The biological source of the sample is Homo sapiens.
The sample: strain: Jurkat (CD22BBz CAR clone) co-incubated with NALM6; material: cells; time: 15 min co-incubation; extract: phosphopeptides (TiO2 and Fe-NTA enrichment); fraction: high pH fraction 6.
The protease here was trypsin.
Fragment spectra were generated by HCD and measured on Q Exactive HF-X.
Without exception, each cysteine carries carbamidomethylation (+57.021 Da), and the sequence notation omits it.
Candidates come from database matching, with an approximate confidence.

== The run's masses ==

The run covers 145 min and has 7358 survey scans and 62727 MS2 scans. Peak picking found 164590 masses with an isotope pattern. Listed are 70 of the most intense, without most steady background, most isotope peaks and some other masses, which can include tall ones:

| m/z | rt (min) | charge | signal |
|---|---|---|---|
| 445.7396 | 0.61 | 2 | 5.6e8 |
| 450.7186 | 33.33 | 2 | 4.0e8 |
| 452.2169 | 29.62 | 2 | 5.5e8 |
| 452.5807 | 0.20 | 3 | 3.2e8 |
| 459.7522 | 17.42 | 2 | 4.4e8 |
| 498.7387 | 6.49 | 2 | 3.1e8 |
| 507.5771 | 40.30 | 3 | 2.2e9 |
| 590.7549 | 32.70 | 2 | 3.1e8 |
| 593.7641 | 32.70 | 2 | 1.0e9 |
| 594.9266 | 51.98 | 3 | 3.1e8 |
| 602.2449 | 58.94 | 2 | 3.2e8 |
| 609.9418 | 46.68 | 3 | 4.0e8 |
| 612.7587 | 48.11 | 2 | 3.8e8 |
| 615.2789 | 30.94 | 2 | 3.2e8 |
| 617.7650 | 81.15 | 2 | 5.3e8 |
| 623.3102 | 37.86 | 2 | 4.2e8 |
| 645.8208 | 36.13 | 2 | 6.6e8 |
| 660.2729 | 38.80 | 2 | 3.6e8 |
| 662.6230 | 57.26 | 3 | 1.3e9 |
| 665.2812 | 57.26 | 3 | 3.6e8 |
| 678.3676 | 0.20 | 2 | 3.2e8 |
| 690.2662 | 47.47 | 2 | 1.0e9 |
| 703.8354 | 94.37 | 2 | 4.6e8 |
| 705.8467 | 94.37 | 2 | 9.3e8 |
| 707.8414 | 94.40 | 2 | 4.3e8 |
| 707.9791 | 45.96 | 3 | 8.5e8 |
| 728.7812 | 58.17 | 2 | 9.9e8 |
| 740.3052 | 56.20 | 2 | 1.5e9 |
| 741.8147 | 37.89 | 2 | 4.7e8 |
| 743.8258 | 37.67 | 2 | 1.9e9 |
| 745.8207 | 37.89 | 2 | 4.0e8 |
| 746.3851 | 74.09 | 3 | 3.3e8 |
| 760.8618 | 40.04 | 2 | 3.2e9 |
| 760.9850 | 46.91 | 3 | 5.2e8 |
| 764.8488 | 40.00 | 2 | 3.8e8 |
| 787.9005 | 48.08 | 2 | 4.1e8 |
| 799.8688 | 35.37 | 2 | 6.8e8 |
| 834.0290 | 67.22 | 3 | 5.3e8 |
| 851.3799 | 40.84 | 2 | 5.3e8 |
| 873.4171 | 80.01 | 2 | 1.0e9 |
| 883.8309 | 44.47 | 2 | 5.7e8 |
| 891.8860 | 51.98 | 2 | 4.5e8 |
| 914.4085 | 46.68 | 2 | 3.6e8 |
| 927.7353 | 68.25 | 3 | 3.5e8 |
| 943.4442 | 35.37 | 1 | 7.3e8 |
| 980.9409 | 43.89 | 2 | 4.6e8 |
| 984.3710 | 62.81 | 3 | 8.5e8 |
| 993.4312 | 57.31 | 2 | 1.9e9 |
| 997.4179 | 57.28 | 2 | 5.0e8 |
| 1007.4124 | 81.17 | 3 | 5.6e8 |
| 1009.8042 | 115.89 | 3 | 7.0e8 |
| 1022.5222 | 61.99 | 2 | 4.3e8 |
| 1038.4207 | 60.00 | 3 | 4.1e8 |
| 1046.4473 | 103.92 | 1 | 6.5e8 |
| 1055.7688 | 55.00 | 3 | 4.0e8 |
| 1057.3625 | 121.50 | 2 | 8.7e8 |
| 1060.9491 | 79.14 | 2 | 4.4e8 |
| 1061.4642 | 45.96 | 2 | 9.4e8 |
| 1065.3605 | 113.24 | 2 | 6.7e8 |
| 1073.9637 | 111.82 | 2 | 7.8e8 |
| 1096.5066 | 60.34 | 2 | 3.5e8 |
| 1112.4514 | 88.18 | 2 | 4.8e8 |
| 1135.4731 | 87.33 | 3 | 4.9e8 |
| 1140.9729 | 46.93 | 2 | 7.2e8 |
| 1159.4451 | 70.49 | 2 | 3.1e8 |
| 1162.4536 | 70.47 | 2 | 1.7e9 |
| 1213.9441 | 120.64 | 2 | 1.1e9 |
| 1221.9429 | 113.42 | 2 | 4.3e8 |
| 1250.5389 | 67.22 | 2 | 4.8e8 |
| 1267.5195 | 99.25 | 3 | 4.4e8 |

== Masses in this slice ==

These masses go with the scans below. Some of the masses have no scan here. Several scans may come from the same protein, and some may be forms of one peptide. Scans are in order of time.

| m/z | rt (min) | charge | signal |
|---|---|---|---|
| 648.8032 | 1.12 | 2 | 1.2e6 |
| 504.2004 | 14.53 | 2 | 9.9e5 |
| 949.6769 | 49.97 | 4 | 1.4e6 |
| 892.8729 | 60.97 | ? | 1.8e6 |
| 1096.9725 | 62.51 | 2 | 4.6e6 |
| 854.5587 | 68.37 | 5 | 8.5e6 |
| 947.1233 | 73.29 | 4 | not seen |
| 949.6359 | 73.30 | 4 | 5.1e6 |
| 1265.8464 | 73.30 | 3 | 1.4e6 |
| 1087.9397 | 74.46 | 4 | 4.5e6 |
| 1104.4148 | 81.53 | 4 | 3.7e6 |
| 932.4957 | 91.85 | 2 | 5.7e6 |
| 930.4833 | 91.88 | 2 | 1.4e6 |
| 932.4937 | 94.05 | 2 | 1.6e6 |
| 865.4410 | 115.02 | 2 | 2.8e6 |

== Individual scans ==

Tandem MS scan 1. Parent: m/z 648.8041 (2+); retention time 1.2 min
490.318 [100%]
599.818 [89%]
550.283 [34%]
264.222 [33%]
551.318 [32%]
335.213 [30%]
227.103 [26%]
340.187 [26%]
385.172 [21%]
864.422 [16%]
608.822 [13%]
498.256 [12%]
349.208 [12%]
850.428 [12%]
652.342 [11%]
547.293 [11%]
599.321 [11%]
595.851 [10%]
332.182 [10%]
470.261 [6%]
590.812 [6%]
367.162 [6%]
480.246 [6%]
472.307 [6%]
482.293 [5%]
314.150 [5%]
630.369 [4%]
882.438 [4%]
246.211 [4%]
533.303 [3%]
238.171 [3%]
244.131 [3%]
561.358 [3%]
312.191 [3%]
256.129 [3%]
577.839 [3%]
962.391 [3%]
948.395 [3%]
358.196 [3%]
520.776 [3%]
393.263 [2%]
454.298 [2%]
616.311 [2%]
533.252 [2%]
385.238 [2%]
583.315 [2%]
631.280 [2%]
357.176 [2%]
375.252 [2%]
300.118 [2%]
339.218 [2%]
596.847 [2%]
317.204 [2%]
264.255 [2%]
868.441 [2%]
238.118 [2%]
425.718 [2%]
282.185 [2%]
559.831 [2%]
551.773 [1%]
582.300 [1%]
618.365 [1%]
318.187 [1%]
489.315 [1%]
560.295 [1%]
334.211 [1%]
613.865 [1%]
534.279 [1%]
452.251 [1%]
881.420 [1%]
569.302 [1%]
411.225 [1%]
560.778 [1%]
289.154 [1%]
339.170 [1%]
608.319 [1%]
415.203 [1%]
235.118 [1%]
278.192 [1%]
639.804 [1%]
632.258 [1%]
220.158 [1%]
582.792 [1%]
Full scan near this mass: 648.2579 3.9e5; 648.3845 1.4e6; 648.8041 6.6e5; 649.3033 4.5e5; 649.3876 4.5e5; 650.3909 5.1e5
What it could be: {"WR[Label:13C(6)]PHS[Phospho]PDGPR[Label:13C(6)]": "99%"}
Fragment annotation:
278.192  y2
317.204  y3-H2O
318.187  y3-NH3
332.182  b2-NH3
335.213  y3
349.208  b2
367.162  PDGP internal
425.718  y8-H3PO4++
547.293  y5
583.315  b4
599.818  prec-H3PO4++
616.311  y6-H3PO4
639.804  prec-H2O++
652.342  b5-H3PO4
850.428  y8-H3PO4
864.422  b7-H3PO4
948.395  y8
962.391  b7

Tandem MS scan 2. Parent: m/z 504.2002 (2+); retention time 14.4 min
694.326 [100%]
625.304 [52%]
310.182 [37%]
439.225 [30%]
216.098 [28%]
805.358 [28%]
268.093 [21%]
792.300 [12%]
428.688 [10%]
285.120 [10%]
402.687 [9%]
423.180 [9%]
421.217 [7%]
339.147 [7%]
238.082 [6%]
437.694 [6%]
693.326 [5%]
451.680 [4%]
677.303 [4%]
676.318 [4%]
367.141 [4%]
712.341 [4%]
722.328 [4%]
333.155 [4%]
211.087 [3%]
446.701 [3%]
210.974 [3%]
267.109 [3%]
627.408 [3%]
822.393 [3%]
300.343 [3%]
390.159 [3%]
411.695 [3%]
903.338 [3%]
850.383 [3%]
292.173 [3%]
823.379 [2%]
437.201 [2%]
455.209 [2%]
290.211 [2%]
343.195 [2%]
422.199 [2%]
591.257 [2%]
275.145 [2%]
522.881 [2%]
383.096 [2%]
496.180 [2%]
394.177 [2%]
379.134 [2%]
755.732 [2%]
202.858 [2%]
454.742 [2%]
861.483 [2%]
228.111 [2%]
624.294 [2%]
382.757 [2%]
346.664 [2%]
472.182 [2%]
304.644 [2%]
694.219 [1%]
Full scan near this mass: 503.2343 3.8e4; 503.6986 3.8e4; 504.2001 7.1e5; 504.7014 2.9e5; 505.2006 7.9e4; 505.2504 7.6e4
What it could be: {"SQS[Phospho]WEER[Label:13C(6)]": "99%"}
Fragment annotation:
216.098  b2
285.120  b3-H3PO4
292.173  y2-H2O
304.644  y4-NH3++
310.182  y2
383.096  b3
411.695  y6-H3PO4++
421.217  y3-H2O
422.199  y3-NH3
439.225  y3
451.680  y6-H2O++
455.209  prec-H3PO4++
625.304  y4
694.326  y5-H3PO4
792.300  y5
903.338  y6-NH3

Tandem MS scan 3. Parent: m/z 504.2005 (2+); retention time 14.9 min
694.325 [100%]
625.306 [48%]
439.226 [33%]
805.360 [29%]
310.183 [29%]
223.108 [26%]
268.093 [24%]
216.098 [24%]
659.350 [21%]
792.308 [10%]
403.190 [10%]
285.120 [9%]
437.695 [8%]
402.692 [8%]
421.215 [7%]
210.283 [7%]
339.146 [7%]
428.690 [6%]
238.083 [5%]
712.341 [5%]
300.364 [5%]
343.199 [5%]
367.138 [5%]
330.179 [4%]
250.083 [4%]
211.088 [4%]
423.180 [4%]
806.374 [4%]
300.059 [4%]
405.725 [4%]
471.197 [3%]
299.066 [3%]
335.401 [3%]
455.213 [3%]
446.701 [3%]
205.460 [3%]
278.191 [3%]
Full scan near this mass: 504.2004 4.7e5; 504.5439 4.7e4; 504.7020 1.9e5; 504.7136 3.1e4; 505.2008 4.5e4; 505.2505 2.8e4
The same precursor as scan 2 and at about the same time. Shared peaks include that scan's b2, y2, y3, y4 and y5.
What it could be: {"SQS[Phospho]WEER[Label:13C(6)]": "99%"}
Fragment annotation:
216.098  b2
285.120  b3-H3PO4
310.183  y2
421.215  y3-H2O
439.226  y3
455.213  prec-H3PO4++
471.197  b4-H3PO4
625.306  y4
694.325  y5-H3PO4
792.308  y5

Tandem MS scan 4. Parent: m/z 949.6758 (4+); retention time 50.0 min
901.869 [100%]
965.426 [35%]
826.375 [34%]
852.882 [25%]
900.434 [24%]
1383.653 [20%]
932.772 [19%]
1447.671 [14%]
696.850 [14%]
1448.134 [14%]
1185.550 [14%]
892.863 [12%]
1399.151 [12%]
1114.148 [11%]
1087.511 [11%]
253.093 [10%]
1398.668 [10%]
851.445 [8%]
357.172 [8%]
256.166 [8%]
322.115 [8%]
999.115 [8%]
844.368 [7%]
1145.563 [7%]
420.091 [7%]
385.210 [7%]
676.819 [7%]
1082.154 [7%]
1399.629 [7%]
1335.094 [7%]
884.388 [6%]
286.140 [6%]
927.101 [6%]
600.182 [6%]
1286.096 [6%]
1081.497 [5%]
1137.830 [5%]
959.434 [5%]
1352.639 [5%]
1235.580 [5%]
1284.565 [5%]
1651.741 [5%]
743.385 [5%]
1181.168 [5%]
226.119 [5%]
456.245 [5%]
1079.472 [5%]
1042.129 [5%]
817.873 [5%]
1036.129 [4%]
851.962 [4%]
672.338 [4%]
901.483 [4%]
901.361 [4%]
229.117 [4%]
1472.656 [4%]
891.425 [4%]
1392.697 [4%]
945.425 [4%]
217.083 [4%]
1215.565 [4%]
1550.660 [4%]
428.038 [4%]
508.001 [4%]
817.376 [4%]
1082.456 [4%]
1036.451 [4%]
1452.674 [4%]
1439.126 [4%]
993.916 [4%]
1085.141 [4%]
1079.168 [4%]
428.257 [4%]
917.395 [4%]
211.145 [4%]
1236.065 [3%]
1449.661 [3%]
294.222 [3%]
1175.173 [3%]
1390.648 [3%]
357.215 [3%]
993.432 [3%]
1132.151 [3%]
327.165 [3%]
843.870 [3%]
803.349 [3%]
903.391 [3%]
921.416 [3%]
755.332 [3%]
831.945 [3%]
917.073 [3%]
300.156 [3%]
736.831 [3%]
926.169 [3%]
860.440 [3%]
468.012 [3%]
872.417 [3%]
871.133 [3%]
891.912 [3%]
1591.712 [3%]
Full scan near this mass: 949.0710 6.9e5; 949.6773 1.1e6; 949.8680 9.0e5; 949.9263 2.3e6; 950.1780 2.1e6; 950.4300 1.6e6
What it could be: {"VGVEASEETPQTSSSSAR[Label:13C(6)]PGT[Phospho]PSDHQSQEASQFER[Label:13C(6)]": "50%", "VGVEASEETPQTSS[Phospho]SSAR[Label:13C(6)]PGTPSDHQSQEASQFER[Label:13C(6)]": "10%", "VGVEASEETPQTS[Phospho]SSSAR[Label:13C(6)]PGTPSDHQSQEASQFER[Label:13C(6)]": "10%", "VGVEASEETPQTSSS[Phospho]SAR[Label:13C(6)]PGTPSDHQSQEASQFER[Label:13C(6)]": "10%", "something unlisted": "20%"}
Fragment annotation under the best match:
256.166  b3
286.140  GVE internal
300.156  VEA internal
327.165  TPQ internal
357.215  a4
385.210  b4
456.245  b5
672.338  y5
676.819  y11++
743.385  y6
817.376  y14-H2O++
817.873  y14-NH3++
826.375  y14++
872.417  y7
884.388  b9-H2O
945.425  prec-NH3++++
965.426  y26+++
993.916  y17++
999.115  y27+++
1042.129  b30+++
1085.141  y29+++
1087.511  y9
1114.148  y30+++
1137.830  y31+++
1215.565  y10
1235.580  y23-H3PO4++
1284.565  y23++
1286.096  y24-H3PO4++
1335.094  y24++
1352.639  y11
1398.668  y26-H3PO4++
1439.126  y26-NH3++
1449.661  y12-H2O
1472.656  b15-NH3
1651.741  y14

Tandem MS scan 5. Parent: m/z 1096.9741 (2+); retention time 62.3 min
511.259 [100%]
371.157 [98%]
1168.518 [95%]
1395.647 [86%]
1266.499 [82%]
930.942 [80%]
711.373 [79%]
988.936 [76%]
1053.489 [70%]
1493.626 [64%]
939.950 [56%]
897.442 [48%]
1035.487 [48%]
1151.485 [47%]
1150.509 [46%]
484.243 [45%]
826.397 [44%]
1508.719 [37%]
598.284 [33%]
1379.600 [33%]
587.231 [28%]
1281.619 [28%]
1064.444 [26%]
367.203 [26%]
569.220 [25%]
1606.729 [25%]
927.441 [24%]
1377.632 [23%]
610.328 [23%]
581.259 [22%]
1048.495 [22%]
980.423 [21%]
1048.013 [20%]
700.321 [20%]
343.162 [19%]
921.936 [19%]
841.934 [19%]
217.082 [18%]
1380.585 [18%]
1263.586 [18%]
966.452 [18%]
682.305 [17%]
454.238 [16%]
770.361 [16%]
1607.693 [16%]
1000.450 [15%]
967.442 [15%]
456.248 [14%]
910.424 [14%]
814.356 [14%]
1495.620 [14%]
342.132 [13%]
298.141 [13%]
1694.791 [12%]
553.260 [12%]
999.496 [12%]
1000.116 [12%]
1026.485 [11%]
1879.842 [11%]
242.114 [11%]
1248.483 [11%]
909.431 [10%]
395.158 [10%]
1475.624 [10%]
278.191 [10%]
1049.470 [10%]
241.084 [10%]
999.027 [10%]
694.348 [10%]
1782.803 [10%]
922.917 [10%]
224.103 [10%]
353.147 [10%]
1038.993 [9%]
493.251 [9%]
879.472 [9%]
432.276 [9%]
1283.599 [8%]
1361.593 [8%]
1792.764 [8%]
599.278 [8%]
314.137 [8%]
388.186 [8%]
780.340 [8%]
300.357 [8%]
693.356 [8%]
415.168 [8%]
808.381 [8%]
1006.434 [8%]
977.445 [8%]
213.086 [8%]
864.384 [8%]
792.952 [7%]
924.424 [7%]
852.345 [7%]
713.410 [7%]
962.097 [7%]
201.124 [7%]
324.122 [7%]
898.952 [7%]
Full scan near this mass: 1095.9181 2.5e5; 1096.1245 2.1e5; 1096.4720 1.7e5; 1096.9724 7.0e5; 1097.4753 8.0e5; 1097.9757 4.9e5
What it could be: {"SEPSGEINIDSS[Phospho]GETVGSGER[Label:13C(6)]": "99%"}
Fragment annotation:
201.124  TV internal
217.082  b2
224.103  PSG-H2O internal
242.114  PSG internal
314.137  b3
343.162  NID internal
367.203  y3
371.157  EPSG internal
454.238  y4
456.248  INID internal
484.243  PSGEI internal
493.251  y5-H2O
511.259  y5
569.220  b6-H2O
587.231  b6
598.284  PSGEIN internal
610.328  y6
682.305  b7-H2O
693.356  y7-H2O
694.348  y7-NH3
700.321  b7
711.373  y7
814.356  b8
897.442  y9
909.431  b9-H2O
910.424  b9-NH3
927.441  b9
939.950  y19-H3PO4++
966.452  y10-H3PO4
980.423  y19-NH3++
988.936  y19++
1053.489  y11-H3PO4
1064.444  y10
1151.485  y11
1168.518  y12-H3PO4
1248.483  y12-H2O
1266.499  y12
1281.619  y13-H3PO4
1361.593  y13-H2O
1379.600  y13
1395.647  y14-H3PO4
1475.624  y14-H2O
1493.626  y14
1508.719  y15-H3PO4
1606.729  y15
1694.791  y17-H3PO4
1792.764  y17

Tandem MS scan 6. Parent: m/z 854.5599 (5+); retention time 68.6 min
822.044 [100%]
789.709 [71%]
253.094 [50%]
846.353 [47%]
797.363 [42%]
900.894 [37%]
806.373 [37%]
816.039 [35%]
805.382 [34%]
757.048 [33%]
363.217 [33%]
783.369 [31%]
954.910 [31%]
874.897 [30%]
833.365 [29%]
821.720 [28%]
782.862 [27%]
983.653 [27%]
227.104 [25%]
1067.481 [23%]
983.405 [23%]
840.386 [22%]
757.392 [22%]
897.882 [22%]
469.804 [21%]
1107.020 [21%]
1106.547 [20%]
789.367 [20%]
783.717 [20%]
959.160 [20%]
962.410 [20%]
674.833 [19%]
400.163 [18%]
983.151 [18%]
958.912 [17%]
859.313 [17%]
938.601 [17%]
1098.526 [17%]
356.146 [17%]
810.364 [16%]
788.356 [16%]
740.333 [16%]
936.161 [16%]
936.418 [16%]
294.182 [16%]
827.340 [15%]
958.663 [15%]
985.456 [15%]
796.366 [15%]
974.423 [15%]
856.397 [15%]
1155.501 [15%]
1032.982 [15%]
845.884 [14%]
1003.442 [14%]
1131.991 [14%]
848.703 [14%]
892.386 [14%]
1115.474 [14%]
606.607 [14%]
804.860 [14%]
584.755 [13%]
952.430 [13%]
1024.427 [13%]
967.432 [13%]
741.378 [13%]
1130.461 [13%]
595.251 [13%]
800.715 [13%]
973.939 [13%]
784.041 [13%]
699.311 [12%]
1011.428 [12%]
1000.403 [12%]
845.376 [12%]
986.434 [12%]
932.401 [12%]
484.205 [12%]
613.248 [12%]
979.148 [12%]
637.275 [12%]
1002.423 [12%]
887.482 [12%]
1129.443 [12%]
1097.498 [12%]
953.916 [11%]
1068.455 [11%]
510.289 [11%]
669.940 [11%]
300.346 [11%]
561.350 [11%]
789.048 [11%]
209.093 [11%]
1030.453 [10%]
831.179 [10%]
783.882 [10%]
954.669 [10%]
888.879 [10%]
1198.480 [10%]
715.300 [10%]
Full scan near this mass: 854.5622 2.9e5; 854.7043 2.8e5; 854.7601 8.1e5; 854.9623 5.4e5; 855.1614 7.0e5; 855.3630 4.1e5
What it could be: {"EPIPEEQEMDFR[Label:13C(6)]PVDEGEECS[Phospho]DSEGSHNEEAK[Label:2H(4)]EPDK[Label:2H(4)]": "60%", "EPIPEEQEMDFR[Label:13C(6)]PVDEGEECSDS[Phospho]EGSHNEEAK[Label:2H(4)]EPDK[Label:2H(4)]": "15%", "something unlisted": "25%"}
Fragment annotation under the best match:
209.093  b2-H2O
227.104  b2
363.217  y3
674.833  y12++
782.862  y14++
783.369  y14++ isotope
805.382  b7-H2O
806.373  b7-NH3
840.386  y15++
874.897  y16-H3PO4++
952.430  b8
954.910  y17-H3PO4++
974.423  b16++
1024.427  y26+++
1067.481  b18++
1131.991  b19++
1198.480  b10

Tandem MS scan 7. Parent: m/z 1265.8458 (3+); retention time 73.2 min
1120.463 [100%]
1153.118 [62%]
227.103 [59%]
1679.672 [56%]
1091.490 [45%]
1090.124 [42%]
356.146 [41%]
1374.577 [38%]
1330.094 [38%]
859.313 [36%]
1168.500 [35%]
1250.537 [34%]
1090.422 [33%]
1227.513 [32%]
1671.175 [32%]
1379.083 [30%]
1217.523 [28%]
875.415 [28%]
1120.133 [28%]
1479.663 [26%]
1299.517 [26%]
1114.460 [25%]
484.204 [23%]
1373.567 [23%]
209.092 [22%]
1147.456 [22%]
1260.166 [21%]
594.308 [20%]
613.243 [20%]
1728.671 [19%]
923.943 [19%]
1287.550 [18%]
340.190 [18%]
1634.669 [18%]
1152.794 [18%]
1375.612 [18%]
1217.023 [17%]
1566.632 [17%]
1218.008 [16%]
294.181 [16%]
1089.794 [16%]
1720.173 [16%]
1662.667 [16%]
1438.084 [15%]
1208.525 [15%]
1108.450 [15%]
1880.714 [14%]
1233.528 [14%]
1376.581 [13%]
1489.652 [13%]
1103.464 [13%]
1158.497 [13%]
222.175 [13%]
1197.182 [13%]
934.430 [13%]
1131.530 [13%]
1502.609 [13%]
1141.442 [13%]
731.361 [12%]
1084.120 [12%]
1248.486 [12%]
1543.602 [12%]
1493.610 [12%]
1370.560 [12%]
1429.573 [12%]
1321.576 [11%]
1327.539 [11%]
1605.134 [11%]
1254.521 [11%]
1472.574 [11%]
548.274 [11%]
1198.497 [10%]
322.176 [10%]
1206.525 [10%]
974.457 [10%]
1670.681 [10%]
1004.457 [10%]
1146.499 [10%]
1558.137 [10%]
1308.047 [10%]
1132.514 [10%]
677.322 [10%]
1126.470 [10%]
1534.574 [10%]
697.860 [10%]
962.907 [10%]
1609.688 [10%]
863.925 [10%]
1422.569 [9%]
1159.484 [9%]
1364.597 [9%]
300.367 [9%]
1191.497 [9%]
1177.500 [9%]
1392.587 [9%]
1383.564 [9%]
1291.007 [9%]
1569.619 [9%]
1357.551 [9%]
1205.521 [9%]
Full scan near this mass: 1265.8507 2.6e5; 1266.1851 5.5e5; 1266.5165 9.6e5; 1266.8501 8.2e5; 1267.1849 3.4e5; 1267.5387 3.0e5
What it could be: {"EPIPEEQEMDFR[Label:13C(6)]PVDEGEECS[Phospho]DSEGSHNEEAK[Label:2H(4)]": "90%"}
Fragment annotation:
209.092  b2-H2O
222.175  y2
227.103  b2
322.176  b3-H2O
340.190  b3
356.146  PEE internal
484.204  PEEQ internal
548.274  b5-H2O
594.308  y5
613.243  PEEQE internal
677.322  b6-H2O
731.361  y6
875.415  y8
934.430  b8-H2O
974.457  b16++
1004.457  y9
1091.490  y10
1152.794  y29+++
1198.497  b10
1206.525  y11
1250.537  y22-H3PO4++
1260.166  prec-NH3+++
1291.007  y22-NH3++
1299.517  y22++
1308.047  y23-H3PO4++
1327.539  b11-H2O
1373.567  y24-H3PO4++
1422.569  y24++
1438.084  y25-H3PO4++
1489.652  b12-H2O
1566.632  y27-H3PO4++
1679.672  y29-H3PO4++
1720.173  y29-NH3++
1728.671  y29++

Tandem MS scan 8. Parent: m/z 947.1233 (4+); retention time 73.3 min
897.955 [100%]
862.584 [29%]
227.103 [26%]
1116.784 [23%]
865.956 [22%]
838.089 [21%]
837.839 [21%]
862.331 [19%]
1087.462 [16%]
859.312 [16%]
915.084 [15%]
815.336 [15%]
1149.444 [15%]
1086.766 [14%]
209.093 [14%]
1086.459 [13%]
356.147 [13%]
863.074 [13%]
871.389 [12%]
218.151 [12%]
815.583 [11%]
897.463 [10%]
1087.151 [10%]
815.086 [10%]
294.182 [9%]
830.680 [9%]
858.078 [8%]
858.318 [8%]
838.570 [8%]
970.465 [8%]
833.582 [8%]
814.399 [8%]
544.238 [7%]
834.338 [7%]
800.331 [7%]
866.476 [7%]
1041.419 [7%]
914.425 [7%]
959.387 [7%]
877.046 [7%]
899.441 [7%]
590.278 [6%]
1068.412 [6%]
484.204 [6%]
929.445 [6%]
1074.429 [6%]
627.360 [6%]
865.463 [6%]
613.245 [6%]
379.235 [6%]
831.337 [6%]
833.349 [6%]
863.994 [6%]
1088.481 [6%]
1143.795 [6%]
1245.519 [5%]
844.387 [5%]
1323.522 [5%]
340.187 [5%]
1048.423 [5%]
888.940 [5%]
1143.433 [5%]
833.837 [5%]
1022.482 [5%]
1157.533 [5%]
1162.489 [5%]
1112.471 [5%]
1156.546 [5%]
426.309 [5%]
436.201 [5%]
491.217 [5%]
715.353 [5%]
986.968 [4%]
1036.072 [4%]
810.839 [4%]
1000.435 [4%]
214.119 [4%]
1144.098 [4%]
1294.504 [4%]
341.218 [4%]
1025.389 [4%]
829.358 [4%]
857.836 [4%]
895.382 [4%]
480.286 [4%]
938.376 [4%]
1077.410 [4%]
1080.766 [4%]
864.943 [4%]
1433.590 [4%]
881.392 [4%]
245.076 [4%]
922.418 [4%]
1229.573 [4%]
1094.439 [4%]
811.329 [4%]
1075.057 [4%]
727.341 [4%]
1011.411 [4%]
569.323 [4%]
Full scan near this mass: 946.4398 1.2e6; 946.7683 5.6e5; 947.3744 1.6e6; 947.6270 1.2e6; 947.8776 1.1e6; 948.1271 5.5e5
Relative to scan 7, the neutral mass is about 10.05 Da lighter. The peaks in common include that scan's b2 and b3. Shifted by that mass, divided by the ion's charge: that scan's y22++ to 1294.504, y29+++ to 1149.444.
What it could be: {"EPIPEEQEMDFRPVDEGEECS[Phospho]DSEGSHNEEAK": "90%"}
Fragment annotation:
209.093  b2-H2O
218.151  y2
227.103  b2
340.187  b3
436.201  y8++
544.238  y10++
590.278  y5
727.341  y6
862.331  y29++++
862.584  y29++++ isotope
871.389  y8
1000.435  y9
1087.462  y10
1149.444  y29+++
1245.519  y22-H3PO4++
1294.504  y22++

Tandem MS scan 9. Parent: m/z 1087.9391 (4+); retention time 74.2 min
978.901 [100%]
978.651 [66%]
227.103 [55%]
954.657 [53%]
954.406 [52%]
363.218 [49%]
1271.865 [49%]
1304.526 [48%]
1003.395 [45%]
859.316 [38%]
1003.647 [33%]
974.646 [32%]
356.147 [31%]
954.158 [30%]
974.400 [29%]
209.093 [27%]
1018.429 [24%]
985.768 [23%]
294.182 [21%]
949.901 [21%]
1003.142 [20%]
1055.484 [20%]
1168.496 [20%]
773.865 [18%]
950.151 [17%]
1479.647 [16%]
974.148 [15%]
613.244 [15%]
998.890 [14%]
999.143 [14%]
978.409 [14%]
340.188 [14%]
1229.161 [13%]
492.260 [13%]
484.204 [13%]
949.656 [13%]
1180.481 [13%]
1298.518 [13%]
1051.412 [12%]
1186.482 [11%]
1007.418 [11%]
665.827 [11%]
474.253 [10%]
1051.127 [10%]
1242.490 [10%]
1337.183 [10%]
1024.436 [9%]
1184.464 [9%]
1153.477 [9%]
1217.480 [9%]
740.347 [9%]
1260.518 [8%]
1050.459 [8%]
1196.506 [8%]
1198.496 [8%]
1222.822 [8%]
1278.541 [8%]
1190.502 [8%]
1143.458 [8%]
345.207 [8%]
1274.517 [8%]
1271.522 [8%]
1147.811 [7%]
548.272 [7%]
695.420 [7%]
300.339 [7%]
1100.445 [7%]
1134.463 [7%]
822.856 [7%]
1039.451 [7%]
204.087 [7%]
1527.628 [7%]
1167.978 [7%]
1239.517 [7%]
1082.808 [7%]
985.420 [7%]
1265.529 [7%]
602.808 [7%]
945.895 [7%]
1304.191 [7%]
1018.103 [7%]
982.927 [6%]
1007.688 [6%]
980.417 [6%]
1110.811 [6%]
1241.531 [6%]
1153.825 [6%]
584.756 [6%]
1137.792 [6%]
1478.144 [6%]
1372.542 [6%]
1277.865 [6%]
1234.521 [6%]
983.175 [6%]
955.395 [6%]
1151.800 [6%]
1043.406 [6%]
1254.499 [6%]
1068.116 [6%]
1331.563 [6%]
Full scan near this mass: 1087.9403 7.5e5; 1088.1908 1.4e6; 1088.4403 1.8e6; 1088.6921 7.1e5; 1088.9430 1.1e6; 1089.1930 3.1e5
Relative to scan 7, the neutral mass is about 553.21 Da heavier. The peaks in common include that scan's b2, b3 and b10. Shifted by that mass, divided by the ion's charge: scan 7's y29+++ to 1337.183 (y33+++ here).
What it could be: {"EPIPEEQEMDFR[Label:13C(6)]PVDEGEECS[Phospho]DSEGS[Phospho]HNEEAK[Label:2H(4)]EPDK[Label:2H(4)]": "75%", "EPIPEEQEMDFR[Label:13C(6)]PVDEGEECS[Phospho]DS[Phospho]EGSHNEEAK[Label:2H(4)]EPDK[Label:2H(4)]": "10%"}
Fragment annotation under the best match:
209.093  b2-H2O
227.103  b2
340.188  b3
345.207  y3-H2O
363.218  y3
474.253  y4-H2O
492.260  y4
548.272  b5-H2O
602.808  y10++
665.827  y12-H3PO4++
695.420  y6
773.865  y14-H3PO4++
822.856  y14++
1003.142  y33++++
1003.395  y33++++ isotope
1003.647  y33++++ 2nd isotope
1180.481  b10-H2O
1198.496  b10
1337.183  y33+++
1372.542  y24-H3PO4++

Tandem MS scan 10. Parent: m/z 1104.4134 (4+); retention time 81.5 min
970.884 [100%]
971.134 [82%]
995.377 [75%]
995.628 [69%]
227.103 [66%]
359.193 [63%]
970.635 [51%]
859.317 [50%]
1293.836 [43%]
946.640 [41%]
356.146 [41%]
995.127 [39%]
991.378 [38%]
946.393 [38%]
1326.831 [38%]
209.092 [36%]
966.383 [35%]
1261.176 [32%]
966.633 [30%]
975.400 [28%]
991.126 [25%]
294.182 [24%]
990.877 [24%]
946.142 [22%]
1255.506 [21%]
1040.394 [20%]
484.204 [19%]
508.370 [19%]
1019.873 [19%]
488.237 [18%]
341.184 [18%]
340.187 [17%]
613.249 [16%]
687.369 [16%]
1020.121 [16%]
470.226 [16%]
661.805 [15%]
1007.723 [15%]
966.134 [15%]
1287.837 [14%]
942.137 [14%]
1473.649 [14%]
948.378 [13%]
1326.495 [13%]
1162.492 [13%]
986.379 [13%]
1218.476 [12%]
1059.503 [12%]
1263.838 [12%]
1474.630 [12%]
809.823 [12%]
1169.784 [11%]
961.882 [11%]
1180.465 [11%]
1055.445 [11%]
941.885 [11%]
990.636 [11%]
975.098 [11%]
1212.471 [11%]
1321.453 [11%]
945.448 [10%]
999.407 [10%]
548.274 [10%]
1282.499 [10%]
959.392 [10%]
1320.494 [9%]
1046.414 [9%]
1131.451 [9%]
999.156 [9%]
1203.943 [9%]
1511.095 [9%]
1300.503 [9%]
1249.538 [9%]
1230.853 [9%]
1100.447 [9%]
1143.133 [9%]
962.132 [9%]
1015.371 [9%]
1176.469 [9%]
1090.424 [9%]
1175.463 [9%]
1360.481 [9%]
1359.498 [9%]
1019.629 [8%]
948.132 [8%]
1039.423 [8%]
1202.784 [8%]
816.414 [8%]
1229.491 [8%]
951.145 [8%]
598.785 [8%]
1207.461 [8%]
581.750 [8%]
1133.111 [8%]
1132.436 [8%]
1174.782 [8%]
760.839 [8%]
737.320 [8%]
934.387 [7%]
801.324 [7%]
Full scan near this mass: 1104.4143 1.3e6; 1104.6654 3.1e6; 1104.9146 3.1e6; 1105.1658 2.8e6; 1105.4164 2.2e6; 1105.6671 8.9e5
What it could be: {"EPIPEEQEMDFRPVDEGEECS[Phospho]DS[Phospho]EGS[Phospho]HNEEAKEPDK": "25%", "something unlisted": "75%"}
Fragment annotation:
209.092  b2-H2O
227.103  b2
340.187  b3
341.184  y3-H2O
359.193  y3
470.226  y4-H2O
488.237  y4
548.274  b5-H2O
598.785  y10++
661.805  y12-H3PO4++
687.369  y6
809.823  y14-H3PO4++
816.414  y7
945.448  y8
1059.503  y9

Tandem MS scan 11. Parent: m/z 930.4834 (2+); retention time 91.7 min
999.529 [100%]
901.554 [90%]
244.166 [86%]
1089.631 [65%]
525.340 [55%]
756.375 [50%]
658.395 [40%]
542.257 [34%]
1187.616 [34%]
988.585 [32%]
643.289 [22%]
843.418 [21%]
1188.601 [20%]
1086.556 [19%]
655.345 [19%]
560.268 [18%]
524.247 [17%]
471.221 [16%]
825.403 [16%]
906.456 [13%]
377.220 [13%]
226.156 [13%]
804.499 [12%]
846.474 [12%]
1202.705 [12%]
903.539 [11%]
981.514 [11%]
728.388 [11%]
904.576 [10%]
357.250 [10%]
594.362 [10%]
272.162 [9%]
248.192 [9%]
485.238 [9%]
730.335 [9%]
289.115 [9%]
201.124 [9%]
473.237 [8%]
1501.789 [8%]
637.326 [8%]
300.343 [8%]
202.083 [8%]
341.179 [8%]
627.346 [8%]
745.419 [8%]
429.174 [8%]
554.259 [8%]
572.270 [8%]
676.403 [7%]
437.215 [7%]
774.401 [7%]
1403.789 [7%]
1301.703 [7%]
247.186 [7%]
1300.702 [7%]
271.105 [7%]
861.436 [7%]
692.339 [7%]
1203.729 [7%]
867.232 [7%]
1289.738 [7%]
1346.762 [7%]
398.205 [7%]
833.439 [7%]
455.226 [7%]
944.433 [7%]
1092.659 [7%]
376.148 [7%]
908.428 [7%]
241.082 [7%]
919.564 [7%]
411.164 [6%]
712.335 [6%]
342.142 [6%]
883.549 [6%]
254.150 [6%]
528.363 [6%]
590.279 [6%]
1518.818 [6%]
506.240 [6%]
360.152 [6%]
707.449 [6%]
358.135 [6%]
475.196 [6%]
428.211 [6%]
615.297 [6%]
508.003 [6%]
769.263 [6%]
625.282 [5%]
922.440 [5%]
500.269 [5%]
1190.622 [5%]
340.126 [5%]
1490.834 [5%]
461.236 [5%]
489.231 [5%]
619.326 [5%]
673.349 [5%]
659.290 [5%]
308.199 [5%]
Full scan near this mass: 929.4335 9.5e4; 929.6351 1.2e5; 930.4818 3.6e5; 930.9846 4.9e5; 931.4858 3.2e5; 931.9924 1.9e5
What it could be: {"ALSSGGSITSPPLS[Phospho]PALPK": "99%"}
Fragment annotation:
201.124  LS internal
202.083  SGG internal
226.156  y2-H2O
244.166  y2
254.150  b3-H2O
272.162  b3
289.115  SSGG internal
308.199  PPL internal
341.179  b4-H2O
357.250  y3
398.205  b5-H2O
455.226  b6-H2O
473.237  b6
475.196  PPLS[Phospho] internal
500.269  y9++
525.340  y5
542.257  b7-H2O
560.268  b7
594.362  y6-H3PO4
643.289  PPLS[Phospho]PA internal
655.345  b8-H2O
673.349  b8
692.339  y6
707.449  y7-H3PO4
774.401  b9
804.499  y8-H3PO4
833.439  a10
843.418  b10-H2O
861.436  b10
901.554  y9-H3PO4
981.514  y9-H2O
988.585  y10-H3PO4
999.529  y9
1086.556  y10
1089.631  y11-H3PO4
1187.616  y11
1202.705  y12-H3PO4
1289.738  y13-H3PO4
1300.702  y12
1301.703  y12 isotope
1346.762  y14-H3PO4
1403.789  y15-H3PO4
1490.834  y16-H3PO4
1518.818  b17-H3PO4

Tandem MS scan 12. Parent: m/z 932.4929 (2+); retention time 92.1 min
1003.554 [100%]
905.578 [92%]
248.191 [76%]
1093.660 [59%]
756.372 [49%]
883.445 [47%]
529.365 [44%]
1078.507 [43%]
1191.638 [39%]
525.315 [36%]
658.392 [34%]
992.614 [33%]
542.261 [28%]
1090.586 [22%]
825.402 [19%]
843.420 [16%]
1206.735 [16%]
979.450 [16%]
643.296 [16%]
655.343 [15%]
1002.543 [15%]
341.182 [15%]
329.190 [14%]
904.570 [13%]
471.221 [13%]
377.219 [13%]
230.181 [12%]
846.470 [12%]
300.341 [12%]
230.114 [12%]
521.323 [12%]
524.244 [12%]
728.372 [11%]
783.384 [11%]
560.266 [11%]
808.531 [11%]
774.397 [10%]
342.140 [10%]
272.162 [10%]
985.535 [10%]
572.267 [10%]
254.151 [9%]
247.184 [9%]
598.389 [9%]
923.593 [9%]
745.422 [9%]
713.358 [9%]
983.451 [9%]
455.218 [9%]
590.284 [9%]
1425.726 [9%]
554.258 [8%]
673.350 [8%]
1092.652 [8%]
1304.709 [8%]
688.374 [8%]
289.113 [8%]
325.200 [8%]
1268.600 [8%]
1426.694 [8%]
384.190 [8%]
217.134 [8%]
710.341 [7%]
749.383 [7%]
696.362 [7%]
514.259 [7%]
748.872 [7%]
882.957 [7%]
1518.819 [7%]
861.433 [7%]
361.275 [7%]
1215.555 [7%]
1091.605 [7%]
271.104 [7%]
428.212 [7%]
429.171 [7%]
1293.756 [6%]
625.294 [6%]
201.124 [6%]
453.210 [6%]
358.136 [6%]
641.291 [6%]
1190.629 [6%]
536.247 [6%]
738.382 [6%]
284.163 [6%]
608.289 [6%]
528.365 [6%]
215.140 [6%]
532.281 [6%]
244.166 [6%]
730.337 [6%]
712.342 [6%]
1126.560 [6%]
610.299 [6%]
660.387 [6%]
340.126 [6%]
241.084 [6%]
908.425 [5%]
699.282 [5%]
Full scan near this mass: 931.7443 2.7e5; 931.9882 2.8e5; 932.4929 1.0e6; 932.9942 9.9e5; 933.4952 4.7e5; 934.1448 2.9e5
Against scan 11, this peptide measures about 4.02 Da heavier. Shared peaks include scan 11's b3, b7, b8, b9 and b10. Shifted by that mass: scan 11's y2 to 248.191, y3 to 361.275, y5 to 529.365, y6 to 696.362, y9 to 1003.554.
What it could be: {"ALSSGGSITSPPLS[Phospho]PALPK[Label:2H(4)]": "99%"}
Fragment annotation:
201.124  LS internal
215.140  IT internal
230.181  y2-H2O
244.166  a3
248.191  y2
254.151  b3-H2O
272.162  b3
289.113  SSGG internal
341.182  b4-H2O
361.275  y3
455.218  b6-H2O
529.365  y5
542.261  b7-H2O
560.266  b7
598.389  y6-H3PO4
655.343  b8-H2O
673.350  b8
696.362  y6
774.397  b9
808.531  y8-H3PO4
843.420  b10-H2O
861.433  b10
905.578  y9-H3PO4
985.535  y9-H2O
992.614  y10-H3PO4
1003.554  y9
1090.586  y10
1093.660  y11-H3PO4
1191.638  y11
1206.735  y12-H3PO4
1293.756  y13-H3PO4
1304.709  y12
1518.819  b17-H3PO4

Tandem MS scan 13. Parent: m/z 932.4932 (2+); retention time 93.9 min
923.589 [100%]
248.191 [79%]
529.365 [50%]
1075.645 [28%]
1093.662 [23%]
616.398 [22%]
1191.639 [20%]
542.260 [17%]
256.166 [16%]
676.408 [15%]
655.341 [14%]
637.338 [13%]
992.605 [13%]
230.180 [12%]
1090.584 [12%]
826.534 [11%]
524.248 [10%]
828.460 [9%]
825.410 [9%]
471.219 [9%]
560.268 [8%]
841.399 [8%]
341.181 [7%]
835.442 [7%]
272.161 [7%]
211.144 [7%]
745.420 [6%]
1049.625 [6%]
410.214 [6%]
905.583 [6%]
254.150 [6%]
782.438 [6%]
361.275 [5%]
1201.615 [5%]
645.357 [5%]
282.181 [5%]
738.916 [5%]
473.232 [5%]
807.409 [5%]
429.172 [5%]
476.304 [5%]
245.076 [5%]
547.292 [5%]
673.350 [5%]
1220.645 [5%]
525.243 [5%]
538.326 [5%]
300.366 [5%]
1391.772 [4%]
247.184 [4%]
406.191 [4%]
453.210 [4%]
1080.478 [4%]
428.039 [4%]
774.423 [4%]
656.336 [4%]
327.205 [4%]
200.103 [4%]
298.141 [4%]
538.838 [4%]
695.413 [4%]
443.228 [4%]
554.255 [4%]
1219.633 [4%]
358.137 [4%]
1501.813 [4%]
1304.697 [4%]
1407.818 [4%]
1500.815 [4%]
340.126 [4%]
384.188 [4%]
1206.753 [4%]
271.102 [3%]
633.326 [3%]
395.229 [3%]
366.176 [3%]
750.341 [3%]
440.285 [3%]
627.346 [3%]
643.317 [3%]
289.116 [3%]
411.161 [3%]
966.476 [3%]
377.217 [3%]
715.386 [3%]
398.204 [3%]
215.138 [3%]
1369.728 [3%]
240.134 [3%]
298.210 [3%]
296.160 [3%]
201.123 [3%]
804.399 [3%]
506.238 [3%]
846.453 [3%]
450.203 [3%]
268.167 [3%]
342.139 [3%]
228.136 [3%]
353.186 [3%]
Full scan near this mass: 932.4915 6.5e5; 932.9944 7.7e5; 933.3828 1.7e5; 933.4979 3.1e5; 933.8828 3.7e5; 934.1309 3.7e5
The same precursor as scan 12, but 2 min later. A modification may sit on another residue here, which would move the fragments between the two sites. The peaks in common include scan 12's b3, b7, b8, y2, y3, y5, y10 and y11.
What it could be: {"ALSSGGSITS[Phospho]PPLSPALPK[Label:2H(4)]": "99%"}
Fragment annotation:
201.123  LS internal
211.144  PL internal
215.138  IT internal
230.180  y2-H2O
248.191  y2
254.150  b3-H2O
272.161  b3
282.181  PAL internal
289.116  SSGG internal
341.181  b4-H2O
361.275  y3
395.229  PPLS internal
398.204  b5-H2O
473.232  b6
529.365  y5
542.260  b7-H2O
560.268  b7
616.398  y6
645.357  a8
655.341  b8-H2O
673.350  b8
826.534  y8
905.583  y9-H2O
923.589  y9
992.605  y10-H3PO4
1090.584  y10
1093.662  y11-H3PO4
1191.639  y11
1407.818  y15-H3PO4

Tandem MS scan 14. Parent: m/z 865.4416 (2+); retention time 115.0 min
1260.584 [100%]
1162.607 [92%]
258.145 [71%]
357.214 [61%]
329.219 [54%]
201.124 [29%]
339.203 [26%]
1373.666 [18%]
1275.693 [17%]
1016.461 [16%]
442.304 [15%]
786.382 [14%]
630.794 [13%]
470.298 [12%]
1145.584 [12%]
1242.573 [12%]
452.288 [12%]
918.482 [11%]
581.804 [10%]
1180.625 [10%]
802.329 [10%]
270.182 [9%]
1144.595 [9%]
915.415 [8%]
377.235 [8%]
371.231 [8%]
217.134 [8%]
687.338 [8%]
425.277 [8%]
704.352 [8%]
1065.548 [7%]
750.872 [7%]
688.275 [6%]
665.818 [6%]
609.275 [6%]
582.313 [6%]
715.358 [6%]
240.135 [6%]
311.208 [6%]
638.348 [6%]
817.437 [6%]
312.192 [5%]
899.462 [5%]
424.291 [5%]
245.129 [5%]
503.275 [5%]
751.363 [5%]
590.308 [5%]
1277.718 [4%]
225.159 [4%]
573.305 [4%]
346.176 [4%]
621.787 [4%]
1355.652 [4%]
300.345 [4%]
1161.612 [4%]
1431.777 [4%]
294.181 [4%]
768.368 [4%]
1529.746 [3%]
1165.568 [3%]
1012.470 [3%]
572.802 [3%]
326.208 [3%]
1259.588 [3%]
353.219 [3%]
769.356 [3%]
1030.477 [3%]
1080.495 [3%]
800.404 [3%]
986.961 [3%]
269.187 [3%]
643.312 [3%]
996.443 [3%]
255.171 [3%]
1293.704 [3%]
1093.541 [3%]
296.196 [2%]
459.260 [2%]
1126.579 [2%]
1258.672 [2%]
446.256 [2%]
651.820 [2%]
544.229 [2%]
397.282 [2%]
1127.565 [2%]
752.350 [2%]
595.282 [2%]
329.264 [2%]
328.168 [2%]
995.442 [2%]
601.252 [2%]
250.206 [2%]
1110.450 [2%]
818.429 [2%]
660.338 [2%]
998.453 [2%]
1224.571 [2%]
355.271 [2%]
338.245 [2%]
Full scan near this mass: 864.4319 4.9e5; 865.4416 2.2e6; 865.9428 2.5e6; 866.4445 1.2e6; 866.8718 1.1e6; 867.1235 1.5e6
What it could be: {"SLGVLPFTLNSGS[Phospho]PEK[Label:2H(4)]": "99%"}
Fragment annotation:
201.124  b2
217.134  PF-CO internal
240.135  b3-H2O
245.129  PF internal
258.145  b3
270.182  LGV internal
328.168  PFT-H2O internal
329.219  a4
339.203  b4-H2O
346.176  PFT internal
357.214  b4
377.235  y3
442.304  a5
446.256  y4-H3PO4
452.288  b5-H2O
459.260  LPFT internal
470.298  b5
503.275  y5-H3PO4
544.229  y4
573.305  PFTLN internal
581.804  y11-H3PO4++
590.308  y6-H3PO4
601.252  y5
621.787  y11-H2O++
630.794  y11++
638.348  y12-H3PO4++
660.338  PFTLNS internal
687.338  y12++
704.352  y7-H3PO4
802.329  y7
817.437  y8-H3PO4
915.415  y8
918.482  y9-H3PO4
998.453  y9-H2O
1016.461  y9
1065.548  y10-H3PO4
1162.607  y11-H3PO4
1242.573  y11-H2O
1260.584  y11
1275.693  y12-H3PO4
1355.652  y12-H2O
1373.666  y12
1431.777  y14-H3PO4
1529.746  y14

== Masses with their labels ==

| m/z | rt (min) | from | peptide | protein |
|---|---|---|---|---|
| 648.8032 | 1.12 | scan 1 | WR[Label:13C(6)]PHS[Phospho]PDGPR[Label:13C(6)] | GIGYF2 |
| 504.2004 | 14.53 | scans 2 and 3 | SQS[Phospho]WEER[Label:13C(6)] | GIGYF2 |
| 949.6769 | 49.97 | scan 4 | VGVEASEETPQTSSSSAR[Label:13C(6)]PGT[Phospho]PSDHQSQEASQFER[Label:13C(6)] (uncertain) | GIGYF2, if the peptide is right |
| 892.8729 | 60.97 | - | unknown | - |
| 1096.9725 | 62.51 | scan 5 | SEPSGEINIDSS[Phospho]GETVGSGER[Label:13C(6)] | NCAPD3 |
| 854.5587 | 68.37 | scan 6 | EPIPEEQEMDFR[Label:13C(6)]PVDEGEECS[Phospho]DSEGSHNEEAK[Label:2H(4)]EPDK[Label:2H(4)] (uncertain) | GIGYF2, if the peptide is right |
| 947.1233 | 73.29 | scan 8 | EPIPEEQEMDFRPVDEGEECS[Phospho]DSEGSHNEEAK | GIGYF2 |
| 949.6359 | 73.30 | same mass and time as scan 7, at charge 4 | EPIPEEQEMDFR[Label:13C(6)]PVDEGEECS[Phospho]DSEGSHNEEAK[Label:2H(4)] | GIGYF2 |
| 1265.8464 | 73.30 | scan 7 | EPIPEEQEMDFR[Label:13C(6)]PVDEGEECS[Phospho]DSEGSHNEEAK[Label:2H(4)] | GIGYF2 |
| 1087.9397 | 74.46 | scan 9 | EPIPEEQEMDFR[Label:13C(6)]PVDEGEECS[Phospho]DSEGS[Phospho]HNEEAK[Label:2H(4)]EPDK[Label:2H(4)] (site uncertain) | GIGYF2 |
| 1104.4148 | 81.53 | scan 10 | EPIPEEQEMDFRPVDEGEECS[Phospho]DS[Phospho]EGS[Phospho]HNEEAKEPDK (only a guess) | GIGYF2, if the peptide is right |
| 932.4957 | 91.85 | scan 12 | ALSSGGSITSPPLS[Phospho]PALPK[Label:2H(4)] | GIGYF2 |
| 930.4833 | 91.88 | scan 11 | ALSSGGSITSPPLS[Phospho]PALPK | GIGYF2 |
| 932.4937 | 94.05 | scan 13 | ALSSGGSITS[Phospho]PPLSPALPK[Label:2H(4)] | GIGYF2 |
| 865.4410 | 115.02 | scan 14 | SLGVLPFTLNSGS[Phospho]PEK[Label:2H(4)] | NCAPD3 |

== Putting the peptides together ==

- Scans 1, 2, 3, 7, 8, 9, 11, 12 and 13: 5 peptides of GRB10-interacting GYF protein 2 (GIGYF2, Q6Y7W6). These scans cover residues 17-35, 158-164, 232-241 and 315-350 of its 1299 residues. Scans 4, 6 and 10 may belong here too.
- Scans 5 and 14: 2 peptides of Condensin-2 complex subunit D3 (NCAPD3, P42695). These scans cover residues 520-540 and 1372-1387 of its 1498 residues.